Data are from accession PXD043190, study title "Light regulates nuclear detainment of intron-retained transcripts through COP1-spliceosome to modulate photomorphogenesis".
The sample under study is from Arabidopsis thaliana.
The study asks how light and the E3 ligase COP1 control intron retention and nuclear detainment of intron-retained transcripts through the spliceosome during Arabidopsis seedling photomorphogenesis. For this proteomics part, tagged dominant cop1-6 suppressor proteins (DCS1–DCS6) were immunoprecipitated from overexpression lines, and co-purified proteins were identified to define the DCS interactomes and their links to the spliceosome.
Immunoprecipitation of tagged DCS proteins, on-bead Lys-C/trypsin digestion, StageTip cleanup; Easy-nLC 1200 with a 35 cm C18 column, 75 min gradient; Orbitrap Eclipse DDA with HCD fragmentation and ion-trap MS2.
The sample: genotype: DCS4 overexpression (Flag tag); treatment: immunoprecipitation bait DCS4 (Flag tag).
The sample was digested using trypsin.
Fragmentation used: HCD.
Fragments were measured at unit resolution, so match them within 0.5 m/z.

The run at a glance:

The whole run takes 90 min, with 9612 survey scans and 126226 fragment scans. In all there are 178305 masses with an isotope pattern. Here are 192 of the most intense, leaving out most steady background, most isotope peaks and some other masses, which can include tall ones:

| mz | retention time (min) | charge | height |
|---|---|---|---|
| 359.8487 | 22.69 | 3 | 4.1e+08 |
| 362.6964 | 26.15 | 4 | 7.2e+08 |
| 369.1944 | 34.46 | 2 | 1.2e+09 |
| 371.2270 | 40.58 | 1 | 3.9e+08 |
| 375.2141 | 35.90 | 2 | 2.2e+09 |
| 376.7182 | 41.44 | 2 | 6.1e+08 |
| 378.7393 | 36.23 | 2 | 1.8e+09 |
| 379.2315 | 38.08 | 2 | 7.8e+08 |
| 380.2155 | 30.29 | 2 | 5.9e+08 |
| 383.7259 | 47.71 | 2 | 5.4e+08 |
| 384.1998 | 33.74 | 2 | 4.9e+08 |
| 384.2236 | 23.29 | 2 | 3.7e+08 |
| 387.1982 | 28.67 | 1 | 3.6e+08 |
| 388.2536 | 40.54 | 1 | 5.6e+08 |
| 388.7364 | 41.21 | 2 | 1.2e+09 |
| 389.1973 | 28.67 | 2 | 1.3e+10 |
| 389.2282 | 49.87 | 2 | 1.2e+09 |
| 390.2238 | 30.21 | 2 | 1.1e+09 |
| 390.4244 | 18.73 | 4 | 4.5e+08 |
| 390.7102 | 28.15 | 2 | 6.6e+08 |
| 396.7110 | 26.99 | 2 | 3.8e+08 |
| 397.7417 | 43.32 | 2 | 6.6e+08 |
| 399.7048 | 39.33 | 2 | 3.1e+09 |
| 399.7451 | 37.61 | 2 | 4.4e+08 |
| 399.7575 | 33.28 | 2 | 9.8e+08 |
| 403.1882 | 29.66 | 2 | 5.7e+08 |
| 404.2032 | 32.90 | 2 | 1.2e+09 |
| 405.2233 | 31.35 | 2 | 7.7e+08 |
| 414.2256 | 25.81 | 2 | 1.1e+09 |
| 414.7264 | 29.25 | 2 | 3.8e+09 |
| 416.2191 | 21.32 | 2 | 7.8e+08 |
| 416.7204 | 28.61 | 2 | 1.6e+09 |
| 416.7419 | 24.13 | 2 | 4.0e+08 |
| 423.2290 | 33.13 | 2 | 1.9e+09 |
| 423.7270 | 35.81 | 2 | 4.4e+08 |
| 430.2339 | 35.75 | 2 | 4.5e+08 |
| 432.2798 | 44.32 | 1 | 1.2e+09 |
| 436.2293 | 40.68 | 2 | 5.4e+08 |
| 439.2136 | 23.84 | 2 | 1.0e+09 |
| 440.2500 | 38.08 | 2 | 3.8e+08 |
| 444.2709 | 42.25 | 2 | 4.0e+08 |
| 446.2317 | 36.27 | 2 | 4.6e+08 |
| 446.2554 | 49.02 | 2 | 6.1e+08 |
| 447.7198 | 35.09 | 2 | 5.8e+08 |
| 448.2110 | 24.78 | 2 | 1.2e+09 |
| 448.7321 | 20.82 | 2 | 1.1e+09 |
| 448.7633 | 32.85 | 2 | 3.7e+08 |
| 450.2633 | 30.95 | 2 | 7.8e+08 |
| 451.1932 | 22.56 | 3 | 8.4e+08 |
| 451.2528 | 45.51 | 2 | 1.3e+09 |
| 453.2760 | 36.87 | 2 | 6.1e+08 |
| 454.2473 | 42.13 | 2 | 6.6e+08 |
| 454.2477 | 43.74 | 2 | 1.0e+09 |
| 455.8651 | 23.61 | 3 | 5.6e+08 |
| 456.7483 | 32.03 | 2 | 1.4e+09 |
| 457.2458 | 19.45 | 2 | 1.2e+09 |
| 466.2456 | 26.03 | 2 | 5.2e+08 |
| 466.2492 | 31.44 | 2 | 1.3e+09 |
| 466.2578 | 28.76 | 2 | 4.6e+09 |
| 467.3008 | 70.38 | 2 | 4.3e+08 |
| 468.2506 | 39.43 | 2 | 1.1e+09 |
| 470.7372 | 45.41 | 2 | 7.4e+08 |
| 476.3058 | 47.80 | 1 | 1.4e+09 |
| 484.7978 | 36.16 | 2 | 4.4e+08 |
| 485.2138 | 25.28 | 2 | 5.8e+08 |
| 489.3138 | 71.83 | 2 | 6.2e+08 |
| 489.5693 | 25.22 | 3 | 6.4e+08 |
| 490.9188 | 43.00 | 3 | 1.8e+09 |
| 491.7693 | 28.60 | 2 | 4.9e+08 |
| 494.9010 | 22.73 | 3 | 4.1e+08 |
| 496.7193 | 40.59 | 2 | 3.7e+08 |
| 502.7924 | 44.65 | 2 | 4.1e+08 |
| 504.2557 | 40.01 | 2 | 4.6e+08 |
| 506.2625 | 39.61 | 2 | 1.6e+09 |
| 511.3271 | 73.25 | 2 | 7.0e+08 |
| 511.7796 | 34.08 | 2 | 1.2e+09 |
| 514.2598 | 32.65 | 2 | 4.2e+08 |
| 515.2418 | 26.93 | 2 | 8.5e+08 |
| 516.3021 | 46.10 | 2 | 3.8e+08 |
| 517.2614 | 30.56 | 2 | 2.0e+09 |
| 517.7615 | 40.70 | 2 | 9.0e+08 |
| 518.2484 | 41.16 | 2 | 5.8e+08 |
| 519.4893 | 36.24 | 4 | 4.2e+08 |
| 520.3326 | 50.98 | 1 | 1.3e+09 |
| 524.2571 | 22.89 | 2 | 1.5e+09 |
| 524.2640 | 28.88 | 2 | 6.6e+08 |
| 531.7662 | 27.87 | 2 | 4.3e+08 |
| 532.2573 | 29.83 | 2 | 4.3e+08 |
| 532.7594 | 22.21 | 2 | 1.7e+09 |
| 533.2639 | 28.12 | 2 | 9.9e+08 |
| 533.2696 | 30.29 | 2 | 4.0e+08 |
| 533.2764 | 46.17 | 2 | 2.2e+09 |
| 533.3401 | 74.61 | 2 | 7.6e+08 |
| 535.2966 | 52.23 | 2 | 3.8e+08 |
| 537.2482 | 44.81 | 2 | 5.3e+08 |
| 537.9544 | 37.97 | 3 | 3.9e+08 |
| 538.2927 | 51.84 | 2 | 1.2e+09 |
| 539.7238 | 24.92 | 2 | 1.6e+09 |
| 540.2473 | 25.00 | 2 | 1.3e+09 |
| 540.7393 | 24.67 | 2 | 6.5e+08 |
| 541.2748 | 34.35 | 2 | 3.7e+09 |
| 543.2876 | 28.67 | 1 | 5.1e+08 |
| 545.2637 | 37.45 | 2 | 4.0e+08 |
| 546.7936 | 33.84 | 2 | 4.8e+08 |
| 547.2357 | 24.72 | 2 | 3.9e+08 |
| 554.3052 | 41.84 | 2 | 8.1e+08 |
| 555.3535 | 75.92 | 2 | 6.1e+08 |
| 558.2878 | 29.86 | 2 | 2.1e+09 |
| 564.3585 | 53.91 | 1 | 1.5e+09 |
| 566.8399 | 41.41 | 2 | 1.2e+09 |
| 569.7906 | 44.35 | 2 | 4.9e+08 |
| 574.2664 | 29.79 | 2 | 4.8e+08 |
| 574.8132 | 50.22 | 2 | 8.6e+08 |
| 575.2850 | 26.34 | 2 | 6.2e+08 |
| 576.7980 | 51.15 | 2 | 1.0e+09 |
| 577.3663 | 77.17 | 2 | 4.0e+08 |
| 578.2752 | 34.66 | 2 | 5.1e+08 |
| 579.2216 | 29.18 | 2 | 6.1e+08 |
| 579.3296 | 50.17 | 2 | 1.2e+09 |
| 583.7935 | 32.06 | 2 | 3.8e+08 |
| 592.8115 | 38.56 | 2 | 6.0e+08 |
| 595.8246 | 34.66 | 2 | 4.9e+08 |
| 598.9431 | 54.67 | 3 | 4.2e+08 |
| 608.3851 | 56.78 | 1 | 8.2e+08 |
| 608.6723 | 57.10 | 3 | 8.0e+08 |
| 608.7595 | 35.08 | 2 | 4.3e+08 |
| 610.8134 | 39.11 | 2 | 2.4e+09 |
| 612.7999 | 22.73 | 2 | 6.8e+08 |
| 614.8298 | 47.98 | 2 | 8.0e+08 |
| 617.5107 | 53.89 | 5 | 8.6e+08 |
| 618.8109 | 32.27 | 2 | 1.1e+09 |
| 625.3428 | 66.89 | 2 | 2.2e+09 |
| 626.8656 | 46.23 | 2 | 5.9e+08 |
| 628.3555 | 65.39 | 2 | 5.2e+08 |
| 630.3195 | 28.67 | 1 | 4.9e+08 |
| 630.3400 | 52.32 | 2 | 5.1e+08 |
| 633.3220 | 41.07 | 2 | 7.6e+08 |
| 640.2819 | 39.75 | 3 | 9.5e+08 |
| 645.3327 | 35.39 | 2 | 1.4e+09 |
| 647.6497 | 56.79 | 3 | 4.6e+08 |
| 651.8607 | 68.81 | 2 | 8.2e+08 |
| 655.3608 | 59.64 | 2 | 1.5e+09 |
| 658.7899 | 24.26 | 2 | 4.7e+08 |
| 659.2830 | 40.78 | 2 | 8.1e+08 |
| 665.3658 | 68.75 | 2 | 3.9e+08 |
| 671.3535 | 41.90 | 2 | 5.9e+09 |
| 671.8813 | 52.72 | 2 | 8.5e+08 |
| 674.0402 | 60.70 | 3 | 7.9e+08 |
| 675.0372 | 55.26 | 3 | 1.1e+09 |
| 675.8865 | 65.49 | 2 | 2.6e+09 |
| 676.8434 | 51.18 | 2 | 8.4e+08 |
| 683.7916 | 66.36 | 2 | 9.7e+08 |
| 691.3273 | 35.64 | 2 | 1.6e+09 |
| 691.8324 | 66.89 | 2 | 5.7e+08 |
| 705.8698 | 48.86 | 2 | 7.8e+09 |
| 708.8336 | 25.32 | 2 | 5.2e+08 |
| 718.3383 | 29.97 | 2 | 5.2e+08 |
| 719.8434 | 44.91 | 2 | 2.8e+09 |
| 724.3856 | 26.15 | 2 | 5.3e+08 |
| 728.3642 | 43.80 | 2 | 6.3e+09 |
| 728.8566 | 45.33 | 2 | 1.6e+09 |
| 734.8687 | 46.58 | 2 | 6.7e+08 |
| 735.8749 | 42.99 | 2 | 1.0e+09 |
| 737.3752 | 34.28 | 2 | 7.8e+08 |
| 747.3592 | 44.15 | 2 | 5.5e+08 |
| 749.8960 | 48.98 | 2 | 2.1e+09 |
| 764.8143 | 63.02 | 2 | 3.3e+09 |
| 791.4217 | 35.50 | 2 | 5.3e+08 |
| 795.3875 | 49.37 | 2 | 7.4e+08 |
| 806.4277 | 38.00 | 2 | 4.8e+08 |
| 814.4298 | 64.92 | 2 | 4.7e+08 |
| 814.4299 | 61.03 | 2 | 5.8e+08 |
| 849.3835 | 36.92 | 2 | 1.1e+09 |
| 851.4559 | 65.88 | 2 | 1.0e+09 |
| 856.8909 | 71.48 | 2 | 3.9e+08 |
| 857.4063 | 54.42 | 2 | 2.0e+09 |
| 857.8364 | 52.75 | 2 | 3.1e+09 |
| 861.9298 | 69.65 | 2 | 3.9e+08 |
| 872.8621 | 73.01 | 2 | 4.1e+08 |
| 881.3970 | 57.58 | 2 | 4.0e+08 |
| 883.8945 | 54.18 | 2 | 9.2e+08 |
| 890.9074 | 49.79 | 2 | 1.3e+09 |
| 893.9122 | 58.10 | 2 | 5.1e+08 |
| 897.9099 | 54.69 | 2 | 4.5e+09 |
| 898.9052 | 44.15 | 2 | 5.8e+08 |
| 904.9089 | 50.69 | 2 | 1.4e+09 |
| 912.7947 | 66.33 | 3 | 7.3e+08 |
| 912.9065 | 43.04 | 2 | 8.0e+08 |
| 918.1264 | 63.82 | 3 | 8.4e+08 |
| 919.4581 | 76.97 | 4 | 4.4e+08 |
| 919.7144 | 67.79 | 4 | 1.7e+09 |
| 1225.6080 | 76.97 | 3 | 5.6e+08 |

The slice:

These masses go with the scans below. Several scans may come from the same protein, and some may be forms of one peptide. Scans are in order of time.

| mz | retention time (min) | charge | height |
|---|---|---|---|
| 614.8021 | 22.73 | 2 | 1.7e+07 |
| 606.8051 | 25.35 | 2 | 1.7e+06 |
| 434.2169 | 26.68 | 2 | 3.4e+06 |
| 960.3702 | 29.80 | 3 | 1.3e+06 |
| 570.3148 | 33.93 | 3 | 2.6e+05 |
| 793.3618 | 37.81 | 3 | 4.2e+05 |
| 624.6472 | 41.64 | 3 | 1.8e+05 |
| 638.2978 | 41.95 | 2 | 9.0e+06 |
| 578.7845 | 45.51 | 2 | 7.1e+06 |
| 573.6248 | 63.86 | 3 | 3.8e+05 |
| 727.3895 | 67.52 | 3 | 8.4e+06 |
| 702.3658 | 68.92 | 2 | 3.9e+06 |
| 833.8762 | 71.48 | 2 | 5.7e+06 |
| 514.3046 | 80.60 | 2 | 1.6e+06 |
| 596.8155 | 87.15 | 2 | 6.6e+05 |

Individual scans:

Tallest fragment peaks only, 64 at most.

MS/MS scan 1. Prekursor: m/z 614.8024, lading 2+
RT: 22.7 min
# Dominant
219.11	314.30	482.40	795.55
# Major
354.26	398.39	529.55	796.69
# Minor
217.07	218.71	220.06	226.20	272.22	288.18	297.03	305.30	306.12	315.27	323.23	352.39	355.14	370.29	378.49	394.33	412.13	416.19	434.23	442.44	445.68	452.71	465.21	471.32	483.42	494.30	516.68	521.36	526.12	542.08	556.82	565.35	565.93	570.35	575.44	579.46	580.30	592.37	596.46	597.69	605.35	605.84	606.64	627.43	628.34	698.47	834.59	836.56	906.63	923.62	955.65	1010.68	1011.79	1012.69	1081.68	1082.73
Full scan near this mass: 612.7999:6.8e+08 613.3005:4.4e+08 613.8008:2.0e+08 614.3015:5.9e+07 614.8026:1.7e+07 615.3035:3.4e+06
Ranked matches:
1. M[+15.9949]ASQPAGGAKPPT: 0.99
From: Ras-related protein RABD2b (RABD2B, Q9FPJ4)
Assigned peaks: [(795.55, "y9"), (314.30, "y3"), (219.11, "b2"), (796.69, "y9+i"), (398.39, "y9^2"), (217.07, "y2"), (306.12, "b3"), (416.19, "b4-H2O"), (434.23, "b4"), (605.84, "precursor-H2O^2"), (627.43, "y7"), (288.18, "b3-H2O"), (698.47, "y8"), (442.44, "y4"), (570.35, "y6"), (1010.68, "y11"), (1012.69, "b11"), (1011.79, "y11+i"), (923.62, "y10")]

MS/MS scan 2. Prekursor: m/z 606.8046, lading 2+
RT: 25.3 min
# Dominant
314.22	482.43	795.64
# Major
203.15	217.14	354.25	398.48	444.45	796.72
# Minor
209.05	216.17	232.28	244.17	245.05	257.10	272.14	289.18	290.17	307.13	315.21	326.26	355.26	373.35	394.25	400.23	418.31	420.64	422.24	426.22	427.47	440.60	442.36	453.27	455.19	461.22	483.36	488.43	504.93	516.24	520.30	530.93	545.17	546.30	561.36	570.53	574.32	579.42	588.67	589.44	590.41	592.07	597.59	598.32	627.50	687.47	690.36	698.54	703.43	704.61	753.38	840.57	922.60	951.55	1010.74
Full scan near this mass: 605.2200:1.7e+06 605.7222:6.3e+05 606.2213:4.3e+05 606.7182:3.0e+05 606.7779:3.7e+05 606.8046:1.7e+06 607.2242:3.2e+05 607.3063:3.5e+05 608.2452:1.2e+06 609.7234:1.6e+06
Compared with scan 1, this peptide measures about 16.00 Da lighter. The peaks in common include scan 1's y3, y4, y6, y7, y8, y9, y9^2 and y11. Shifted by that mass: that scan's b2 to 203.15, b3 to 290.17, b4 to 418.31.
Ranked matches:
1. MASQPAGGAKPPT: 0.99
From: Ras-related protein RABD2b (RABD2B, Q9FPJ4)
Assigned peaks: [(795.64, "y9"), (314.22, "y3"), (398.48, "y9^2"), (796.72, "y9+i"), (203.15, "b2"), (217.14, "y2"), (627.50, "y7"), (442.36, "y4"), (290.17, "b3"), (400.23, "b4-H2O"), (698.54, "y8"), (1010.74, "y11"), (570.53, "y6"), (418.31, "b4"), (753.38, "b9-H2O"), (272.14, "b3-H2O")]

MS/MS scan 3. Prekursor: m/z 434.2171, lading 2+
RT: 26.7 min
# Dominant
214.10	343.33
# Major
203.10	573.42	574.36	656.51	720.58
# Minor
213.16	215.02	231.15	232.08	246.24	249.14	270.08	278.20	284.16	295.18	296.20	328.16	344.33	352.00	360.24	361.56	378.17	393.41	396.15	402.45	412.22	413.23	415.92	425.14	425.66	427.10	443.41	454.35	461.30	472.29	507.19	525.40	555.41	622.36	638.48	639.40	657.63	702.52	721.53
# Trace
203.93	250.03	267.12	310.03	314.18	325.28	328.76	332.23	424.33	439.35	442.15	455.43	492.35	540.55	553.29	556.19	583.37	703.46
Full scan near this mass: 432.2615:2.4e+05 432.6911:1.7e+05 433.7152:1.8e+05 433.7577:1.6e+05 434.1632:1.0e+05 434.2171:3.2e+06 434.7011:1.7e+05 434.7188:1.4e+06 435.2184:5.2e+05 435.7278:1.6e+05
Ranked matches:
1. FM[+15.9949]TEPVK: 0.99
From: Eukaryotic initiation factor 4A-III homolog (EIF4A3, Q94A52)
Assigned peaks: [(343.33, "y3"), (573.42, "y5"), (720.58, "y6"), (574.36, "y5+i"), (295.18, "b2"), (454.35, "y4-H2O"), (702.52, "y6-H2O"), (378.17, "b3-H2O"), (525.40, "b4"), (396.15, "b3"), (507.19, "b4-H2O"), (555.41, "y5-H2O"), (246.24, "y2"), (472.29, "y4"), (622.36, "b5"), (325.28, "y3-H2O"), (267.12, "a2")]

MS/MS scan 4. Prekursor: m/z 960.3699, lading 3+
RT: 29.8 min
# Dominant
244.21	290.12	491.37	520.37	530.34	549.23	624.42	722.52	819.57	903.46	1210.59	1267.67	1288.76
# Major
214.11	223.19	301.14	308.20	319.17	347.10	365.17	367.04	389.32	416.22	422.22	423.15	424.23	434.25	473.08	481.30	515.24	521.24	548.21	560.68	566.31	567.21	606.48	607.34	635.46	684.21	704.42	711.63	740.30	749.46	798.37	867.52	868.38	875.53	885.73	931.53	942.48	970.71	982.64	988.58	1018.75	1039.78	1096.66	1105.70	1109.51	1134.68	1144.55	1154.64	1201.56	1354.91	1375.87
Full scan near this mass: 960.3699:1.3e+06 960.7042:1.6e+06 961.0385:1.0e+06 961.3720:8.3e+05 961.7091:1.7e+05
Ranked matches:
1. GSYGSGGSSYGSGGGSYGSGGGGGGHGSYGSGSSS: 0.90
From: Keratin, type II cytoskeletal 1 (KRT1, P04264, Homo sapiens) (or a close relative), a common contaminant
Assigned peaks: [(1210.59, "y15"), (1267.67, "y16"), (903.46, "b10"), (424.23, "y5"), (566.31, "b7"), (365.17, "b4"), (481.30, "y6"), (740.30, "b9"), (942.48, "b11-H2O"), (1096.66, "y13"), (308.20, "b3")]

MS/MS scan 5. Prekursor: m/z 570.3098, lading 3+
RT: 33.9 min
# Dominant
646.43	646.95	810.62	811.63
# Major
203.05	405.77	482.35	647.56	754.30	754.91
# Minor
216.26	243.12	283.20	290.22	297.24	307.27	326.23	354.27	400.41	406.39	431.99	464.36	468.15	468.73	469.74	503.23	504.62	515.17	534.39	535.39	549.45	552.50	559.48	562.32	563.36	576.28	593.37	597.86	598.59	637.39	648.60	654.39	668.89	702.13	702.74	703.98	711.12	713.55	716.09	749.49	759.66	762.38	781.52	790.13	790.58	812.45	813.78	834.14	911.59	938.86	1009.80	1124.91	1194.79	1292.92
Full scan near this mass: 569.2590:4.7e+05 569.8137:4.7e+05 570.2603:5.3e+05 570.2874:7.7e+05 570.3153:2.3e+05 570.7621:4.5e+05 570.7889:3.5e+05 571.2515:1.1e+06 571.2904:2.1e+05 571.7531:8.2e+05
Against scan 2, this peptide measures about 496.31 Da heavier. The peaks in common include scan 2's b2 and b3. Moved by the same mass, divided by the ion's charge: scan 2's y2 to 713.55 (y6 here), y3 to 810.62 (y7 here), y4 to 938.86 (y8 here), y9^2 to 646.43 (y13^2 here).
Ranked matches:
1. MASQPAGGAKPPTVQIR: 0.99
From: Ras-related protein RABD2b (RABD2B, Q9FPJ4)
Assigned peaks: [(810.62, "y7"), (646.43, "y13^2"), (754.30, "y15^2"), (203.05, "b2"), (405.77, "y7^2"), (938.86, "y8"), (713.55, "y6"), (562.32, "y11^2"), (469.74, "y8^2"), (597.86, "b13^2 or y12^2"), (503.23, "y15^3"), (400.41, "b4-H2O"), (1009.80, "y9"), (290.22, "b3")]

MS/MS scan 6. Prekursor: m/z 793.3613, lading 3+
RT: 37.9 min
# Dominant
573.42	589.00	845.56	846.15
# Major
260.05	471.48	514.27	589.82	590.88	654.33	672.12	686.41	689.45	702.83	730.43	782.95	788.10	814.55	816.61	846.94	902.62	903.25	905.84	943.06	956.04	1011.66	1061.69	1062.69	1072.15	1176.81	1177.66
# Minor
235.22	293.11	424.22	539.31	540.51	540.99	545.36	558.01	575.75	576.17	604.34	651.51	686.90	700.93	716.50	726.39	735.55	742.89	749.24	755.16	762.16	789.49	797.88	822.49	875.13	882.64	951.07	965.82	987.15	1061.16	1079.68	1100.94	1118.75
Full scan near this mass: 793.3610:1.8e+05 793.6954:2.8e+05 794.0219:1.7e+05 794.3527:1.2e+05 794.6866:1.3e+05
Ranked matches:
1. ADDGTDNPDVSDPHQQIPSEIK: 0.90
From: DNA replication licensing factor MCM7 (MCM7, P43299)
Assigned peaks: [(589.00, "y10^2"), (845.56, "y15^2"), (573.42, "y5"), (902.62, "y16^2"), (1176.81, "y10"), (782.95, "b15^2"), (689.45, "b7"), (1061.69, "y9-H2O"), (814.55, "y7"), (686.41, "y6"), (1079.68, "y9"), (540.51, "y9^2")]

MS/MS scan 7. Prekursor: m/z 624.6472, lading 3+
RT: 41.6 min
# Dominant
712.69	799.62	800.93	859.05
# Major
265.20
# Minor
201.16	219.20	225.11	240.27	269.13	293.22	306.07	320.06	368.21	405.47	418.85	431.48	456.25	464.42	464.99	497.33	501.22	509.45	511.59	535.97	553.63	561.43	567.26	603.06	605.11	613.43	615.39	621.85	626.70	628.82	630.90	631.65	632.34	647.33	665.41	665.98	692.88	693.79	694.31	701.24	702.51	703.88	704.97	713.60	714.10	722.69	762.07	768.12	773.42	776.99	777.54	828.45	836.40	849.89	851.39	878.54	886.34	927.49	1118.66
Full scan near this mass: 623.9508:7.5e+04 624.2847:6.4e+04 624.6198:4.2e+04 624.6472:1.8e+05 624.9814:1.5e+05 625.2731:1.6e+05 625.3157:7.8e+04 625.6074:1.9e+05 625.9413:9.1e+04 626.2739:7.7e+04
Ranked matches:
1. GVYEYGFEKPSAIQQR: 0.99
From: Eukaryotic initiation factor 4A-III homolog (EIF4A3, Q94A52)
Assigned peaks: [(799.62, "y7"), (712.69, "y12^2"), (615.39, "y5"), (630.90, "y11^2"), (768.12, "y13-H2O^2"), (702.51, "y6"), (464.42, "y8^2 or b8-H2O^2"), (927.49, "y8 or b8-H2O"), (621.85, "y11-H2O^2"), (320.06, "b3")]

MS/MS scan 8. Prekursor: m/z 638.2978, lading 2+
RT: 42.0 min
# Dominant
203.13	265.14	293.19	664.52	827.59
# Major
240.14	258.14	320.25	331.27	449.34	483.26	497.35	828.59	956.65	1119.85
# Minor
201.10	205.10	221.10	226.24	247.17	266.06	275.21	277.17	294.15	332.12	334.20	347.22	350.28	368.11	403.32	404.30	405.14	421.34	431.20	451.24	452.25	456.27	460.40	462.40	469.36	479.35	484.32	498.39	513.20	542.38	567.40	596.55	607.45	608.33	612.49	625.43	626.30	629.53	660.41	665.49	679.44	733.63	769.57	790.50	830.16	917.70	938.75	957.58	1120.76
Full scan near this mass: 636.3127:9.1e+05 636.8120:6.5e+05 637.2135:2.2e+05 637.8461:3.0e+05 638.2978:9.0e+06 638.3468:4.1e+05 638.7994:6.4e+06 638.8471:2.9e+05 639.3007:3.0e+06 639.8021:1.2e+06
Ranked matches:
1. GVYEYGFEKPS: 0.99
From: Eukaryotic initiation factor 4A-III homolog (EIF4A3, Q94A52)
Assigned peaks: [(203.13, "y2"), (827.59, "y7"), (664.52, "y6"), (320.25, "b3"), (331.27, "y3"), (828.59, "y7+i"), (956.65, "y8"), (449.34, "b4"), (957.58, "y8+i"), (607.45, "y5"), (460.40, "y4"), (629.53, "precursor-H2O^2"), (421.34, "a4"), (665.49, "y6+i"), (612.49, "b5"), (431.20, "b4-H2O")]

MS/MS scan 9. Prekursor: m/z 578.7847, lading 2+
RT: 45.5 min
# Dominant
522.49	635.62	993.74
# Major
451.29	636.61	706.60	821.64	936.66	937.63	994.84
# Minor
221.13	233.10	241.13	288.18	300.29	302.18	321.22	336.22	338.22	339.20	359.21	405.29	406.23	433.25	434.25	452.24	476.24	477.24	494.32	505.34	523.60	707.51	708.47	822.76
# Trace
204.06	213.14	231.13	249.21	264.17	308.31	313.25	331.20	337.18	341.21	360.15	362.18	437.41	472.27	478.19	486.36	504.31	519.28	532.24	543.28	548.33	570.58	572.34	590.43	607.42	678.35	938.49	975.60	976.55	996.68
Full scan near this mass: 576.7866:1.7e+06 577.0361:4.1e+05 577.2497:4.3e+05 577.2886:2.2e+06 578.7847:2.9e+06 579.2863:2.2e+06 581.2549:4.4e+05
Ranked matches:
1. YGDDALAIYR: 0.99
From: Pentatricopeptide repeat-containing protein At4g16390, chloroplastic (P67, Q8GWE0)
Assigned peaks: [(993.74, "y9"), (522.49, "y4"), (635.62, "y5"), (994.84, "y9+i"), (706.60, "y6"), (936.66, "y8"), (821.64, "y7"), (451.29, "b4"), (937.63, "y8+i"), (636.61, "y5+i"), (707.51, "y6+i"), (822.76, "y7+i"), (221.13, "b2"), (338.22, "y2"), (523.60, "y4+i"), (336.22, "b3"), (321.22, "y2-NH3"), (505.34, "y4-NH3 or b5-NH3"), (452.24, "b4+i"), (433.25, "b4-H2O"), (975.60, "y9-H2O"), (504.31, "b5-H2O"), (308.31, "a3")]

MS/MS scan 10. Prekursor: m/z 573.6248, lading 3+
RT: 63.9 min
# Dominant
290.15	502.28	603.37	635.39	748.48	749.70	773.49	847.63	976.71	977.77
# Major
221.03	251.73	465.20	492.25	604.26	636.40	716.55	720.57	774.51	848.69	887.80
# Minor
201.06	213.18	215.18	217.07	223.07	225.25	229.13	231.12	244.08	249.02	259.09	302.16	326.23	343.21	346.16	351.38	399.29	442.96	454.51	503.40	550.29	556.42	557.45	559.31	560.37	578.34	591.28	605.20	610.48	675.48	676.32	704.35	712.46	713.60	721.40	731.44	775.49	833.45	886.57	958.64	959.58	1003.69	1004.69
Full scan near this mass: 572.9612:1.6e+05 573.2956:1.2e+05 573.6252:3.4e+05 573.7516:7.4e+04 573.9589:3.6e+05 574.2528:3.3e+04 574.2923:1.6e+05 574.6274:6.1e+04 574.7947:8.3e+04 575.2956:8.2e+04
Ranked matches:
1. TFDQVLELGITPDDR: 0.99
From: Pentatricopeptide repeat-containing protein At4g16390, chloroplastic (P67, Q8GWE0)
Assigned peaks: [(502.28, "y4"), (773.49, "y7"), (290.15, "y2"), (603.37, "y5"), (492.25, "b4"), (251.73, "y4^2"), (604.26, "y5+i"), (716.55, "y6"), (886.57, "y8"), (591.28, "b5"), (503.40, "y4+i"), (1003.69, "b9"), (704.35, "b6"), (346.16, "b3-H2O"), (833.45, "b7")]

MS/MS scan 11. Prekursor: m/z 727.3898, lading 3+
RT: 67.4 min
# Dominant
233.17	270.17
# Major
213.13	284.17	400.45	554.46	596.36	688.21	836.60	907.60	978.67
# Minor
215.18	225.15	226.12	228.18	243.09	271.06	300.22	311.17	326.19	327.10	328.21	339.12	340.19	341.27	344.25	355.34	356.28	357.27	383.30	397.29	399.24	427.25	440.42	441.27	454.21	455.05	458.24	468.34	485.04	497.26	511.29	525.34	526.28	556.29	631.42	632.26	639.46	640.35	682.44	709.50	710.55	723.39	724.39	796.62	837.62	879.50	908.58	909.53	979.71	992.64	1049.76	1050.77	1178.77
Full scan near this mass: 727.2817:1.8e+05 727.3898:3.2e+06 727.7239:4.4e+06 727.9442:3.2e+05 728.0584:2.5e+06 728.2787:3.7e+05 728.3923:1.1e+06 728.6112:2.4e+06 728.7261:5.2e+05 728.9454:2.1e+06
Ranked matches:
1. VAVIGGGPAGGAAAETLAQGGIETI: 0.75
2. something else: 0.25
From: Geranylgeranyl diphosphate reductase, chloroplastic (CHLP, Q9CA67), if the peptide is right
Assigned peaks: [(233.17, "y2"), (270.17, "b3"), (907.60, "b12"), (978.67, "b13"), (836.60, "b11"), (554.46, "b7"), (688.21, "b17-H2O^2"), (908.58, "b12+i"), (383.30, "b4"), (1049.76, "b14"), (344.25, "y3-H2O"), (979.71, "b13+i"), (525.34, "b14^2"), (796.62, "b19^2"), (1178.77, "b15"), (1050.77, "b14+i"), (440.42, "b5"), (497.26, "b6"), (837.62, "b11+i")]

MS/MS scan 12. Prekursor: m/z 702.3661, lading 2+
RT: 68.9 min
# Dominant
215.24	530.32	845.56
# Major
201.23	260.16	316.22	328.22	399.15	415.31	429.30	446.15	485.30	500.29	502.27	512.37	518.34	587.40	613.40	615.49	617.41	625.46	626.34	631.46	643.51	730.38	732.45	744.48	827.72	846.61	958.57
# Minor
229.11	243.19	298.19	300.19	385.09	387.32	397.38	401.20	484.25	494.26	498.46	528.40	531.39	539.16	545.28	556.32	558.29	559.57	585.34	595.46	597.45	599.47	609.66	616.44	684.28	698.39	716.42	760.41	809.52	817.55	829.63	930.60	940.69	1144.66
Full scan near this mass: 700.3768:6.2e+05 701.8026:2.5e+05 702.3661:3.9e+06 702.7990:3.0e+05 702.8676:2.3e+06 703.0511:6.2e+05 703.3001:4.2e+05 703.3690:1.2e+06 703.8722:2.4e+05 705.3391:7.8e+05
Ranked matches:
1. TLISDISDIEGIQ: 0.99
From: Cytochrome P450, family 706, subfamily A, polypeptide 1 (CYP706A1, F4JLY4)
Assigned peaks: [(845.56, "b8"), (215.24, "b2"), (530.32, "b5"), (512.37, "b5-H2O"), (415.31, "b4"), (260.16, "y2"), (643.51, "b6"), (846.61, "b8+i"), (625.46, "b6-H2O"), (328.22, "b3"), (446.15, "y4"), (730.38, "b7"), (429.30, "y4-NH3"), (958.57, "b9"), (744.48, "y7-NH3"), (1144.66, "b11"), (559.57, "y5"), (300.19, "a3 or y3-NH3"), (397.38, "b4-H2O"), (243.19, "y2-NH3"), (531.39, "b5+i"), (387.32, "a4"), (940.69, "b9-H2O")]

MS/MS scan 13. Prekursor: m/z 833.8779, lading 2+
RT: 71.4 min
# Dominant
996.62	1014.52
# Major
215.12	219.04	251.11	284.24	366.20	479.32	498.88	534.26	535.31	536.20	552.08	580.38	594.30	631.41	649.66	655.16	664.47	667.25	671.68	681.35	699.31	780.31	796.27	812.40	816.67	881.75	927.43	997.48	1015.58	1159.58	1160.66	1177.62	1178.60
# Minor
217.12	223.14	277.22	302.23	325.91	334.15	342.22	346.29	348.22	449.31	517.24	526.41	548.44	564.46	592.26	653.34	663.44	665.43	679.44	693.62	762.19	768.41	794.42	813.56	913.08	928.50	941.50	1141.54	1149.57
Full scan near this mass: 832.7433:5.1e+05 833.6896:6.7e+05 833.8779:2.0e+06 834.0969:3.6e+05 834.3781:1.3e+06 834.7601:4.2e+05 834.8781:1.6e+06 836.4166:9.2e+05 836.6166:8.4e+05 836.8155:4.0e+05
Ranked matches:
1. FADDSYLDSYISTIG: 0.99
From: Ras-related protein RABD2b (RABD2B, Q9FPJ4) (or a close relative)
Assigned peaks: [(1014.52, "b9"), (812.40, "b7"), (1177.62, "b10"), (536.20, "b5"), (699.31, "b6"), (927.43, "b8"), (681.35, "b6-H2O"), (219.04, "b2"), (1178.60, "b10+i"), (1015.58, "b9+i"), (449.31, "b4"), (813.56, "b7+i"), (794.42, "b7-H2O"), (334.15, "b3"), (928.50, "b8+i"), (653.34, "y6")]

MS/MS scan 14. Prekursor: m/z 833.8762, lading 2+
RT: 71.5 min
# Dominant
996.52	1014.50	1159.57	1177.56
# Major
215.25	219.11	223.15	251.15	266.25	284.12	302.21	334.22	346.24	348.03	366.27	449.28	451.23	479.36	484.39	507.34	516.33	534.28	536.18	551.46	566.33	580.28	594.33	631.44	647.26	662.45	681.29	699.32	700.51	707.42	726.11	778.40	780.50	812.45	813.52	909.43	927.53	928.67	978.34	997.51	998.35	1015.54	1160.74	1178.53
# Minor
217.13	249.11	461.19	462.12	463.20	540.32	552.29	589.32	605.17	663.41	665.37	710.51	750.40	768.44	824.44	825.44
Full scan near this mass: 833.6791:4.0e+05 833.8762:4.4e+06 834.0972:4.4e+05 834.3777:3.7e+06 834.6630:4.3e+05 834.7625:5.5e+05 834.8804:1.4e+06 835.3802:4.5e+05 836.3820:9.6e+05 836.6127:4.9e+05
Same precursor as scan 13 and at about the same time. Shared peaks include scan 13's b3, b4, b5, b6, b7, b8, b9 and b10.
Ranked matches:
1. FADDSYLDSYISTIG: 0.99
From: Ras-related protein RABD2b (RABD2B, Q9FPJ4) (or a close relative)
Assigned peaks: [(996.52, "b9-H2O"), (1177.56, "b10"), (1159.57, "b10-H2O"), (1014.50, "b9"), (927.53, "b8"), (681.29, "b6-H2O"), (1160.74, "b10-H2O+i"), (1015.54, "b9+i"), (997.51, "b9-H2O+i"), (812.45, "b7"), (449.28, "b4"), (219.11, "b2"), (1178.53, "b10+i"), (699.32, "b6"), (536.18, "b5"), (334.22, "b3"), (928.67, "b8+i"), (909.43, "b8-H2O"), (813.52, "b7+i")]

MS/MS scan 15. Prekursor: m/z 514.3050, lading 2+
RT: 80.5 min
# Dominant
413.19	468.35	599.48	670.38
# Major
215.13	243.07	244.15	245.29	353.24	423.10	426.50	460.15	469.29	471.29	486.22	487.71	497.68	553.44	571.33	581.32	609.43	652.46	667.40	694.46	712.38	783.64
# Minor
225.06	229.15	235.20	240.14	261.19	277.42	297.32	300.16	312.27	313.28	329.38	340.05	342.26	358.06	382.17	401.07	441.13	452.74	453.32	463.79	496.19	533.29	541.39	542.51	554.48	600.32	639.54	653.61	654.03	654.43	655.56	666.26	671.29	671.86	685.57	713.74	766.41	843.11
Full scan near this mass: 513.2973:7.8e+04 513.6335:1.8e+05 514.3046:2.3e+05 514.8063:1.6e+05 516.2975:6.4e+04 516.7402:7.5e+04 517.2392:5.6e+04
Ranked matches: no peptide assigned

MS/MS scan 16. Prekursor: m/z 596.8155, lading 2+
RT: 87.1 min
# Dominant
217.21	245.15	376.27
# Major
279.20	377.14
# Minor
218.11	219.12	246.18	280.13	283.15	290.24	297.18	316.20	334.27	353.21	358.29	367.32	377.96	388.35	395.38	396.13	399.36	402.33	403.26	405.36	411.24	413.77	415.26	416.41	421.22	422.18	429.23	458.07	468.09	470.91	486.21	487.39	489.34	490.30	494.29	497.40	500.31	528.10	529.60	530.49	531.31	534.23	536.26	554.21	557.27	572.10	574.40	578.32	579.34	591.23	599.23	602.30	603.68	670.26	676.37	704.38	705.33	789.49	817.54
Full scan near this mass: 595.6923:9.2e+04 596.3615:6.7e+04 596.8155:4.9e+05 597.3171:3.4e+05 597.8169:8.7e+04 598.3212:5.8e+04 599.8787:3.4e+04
Ranked matches:
1. AFADELGIPFL: 0.98
From: Ras-related protein RABD2b (RABD2B, Q9FPJ4) (or a close relative)
Assigned peaks: [(376.27, "y3"), (279.20, "y2"), (377.14, "y3+i"), (219.12, "b2"), (704.38, "b7"), (817.54, "b8"), (358.29, "y3-H2O"), (705.33, "b7+i"), (676.37, "a7"), (534.23, "b5"), (789.49, "a8"), (489.34, "y4"), (290.24, "b3")]

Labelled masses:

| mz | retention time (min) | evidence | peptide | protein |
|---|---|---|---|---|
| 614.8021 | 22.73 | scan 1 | M[+15.9949]ASQPAGGAKPPT | RABD2B |
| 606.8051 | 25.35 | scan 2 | MASQPAGGAKPPT | RABD2B |
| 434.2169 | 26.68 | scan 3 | FM[+15.9949]TEPVK | EIF4A3 |
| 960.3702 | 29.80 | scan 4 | GSYGSGGSSYGSGGGSYGSGGGGGGHGSYGSGSSS | KRT1 of Homo sapiens (or a close relative), a contaminant |
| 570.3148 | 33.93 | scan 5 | MASQPAGGAKPPTVQIR | RABD2B |
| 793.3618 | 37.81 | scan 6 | ADDGTDNPDVSDPHQQIPSEIK | MCM7 |
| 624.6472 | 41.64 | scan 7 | GVYEYGFEKPSAIQQR | EIF4A3 |
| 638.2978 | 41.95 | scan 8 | GVYEYGFEKPS | EIF4A3 |
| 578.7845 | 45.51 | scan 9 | YGDDALAIYR | P67 |
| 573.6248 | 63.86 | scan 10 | TFDQVLELGITPDDR | P67 |
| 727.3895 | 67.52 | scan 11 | VAVIGGGPAGGAAAETLAQGGIETI (uncertain) | CHLP, if the peptide is right |
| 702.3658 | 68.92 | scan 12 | TLISDISDIEGIQ | CYP706A1 |
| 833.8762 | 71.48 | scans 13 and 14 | FADDSYLDSYISTIG | RABD2B (or a close relative) |
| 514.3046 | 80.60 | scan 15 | unassigned | - |
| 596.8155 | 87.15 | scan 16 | AFADELGIPFL | RABD2B (or a close relative) |

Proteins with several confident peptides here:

- Scans 1, 2, 5, 13, 14 and 16: 4 peptides of Ras-related protein RABD2b (RABD2B, Q9FPJ4). These scans cover residues 28-42, 138-148 and 173-189 of its 202 residues. 2 of the peptides could also come from a close relative.
- Scans 3, 7 and 8: 3 peptides of Eukaryotic initiation factor 4A-III homolog (EIF4A3, Q94A52). These scans cover residues 49-64 and 229-235 of its 408 residues.
- Scans 9 and 10: 2 peptides of Pentatricopeptide repeat-containing protein At4g16390, chloroplastic (P67, Q8GWE0). These scans cover residues 365-374 and 478-492 of its 702 residues.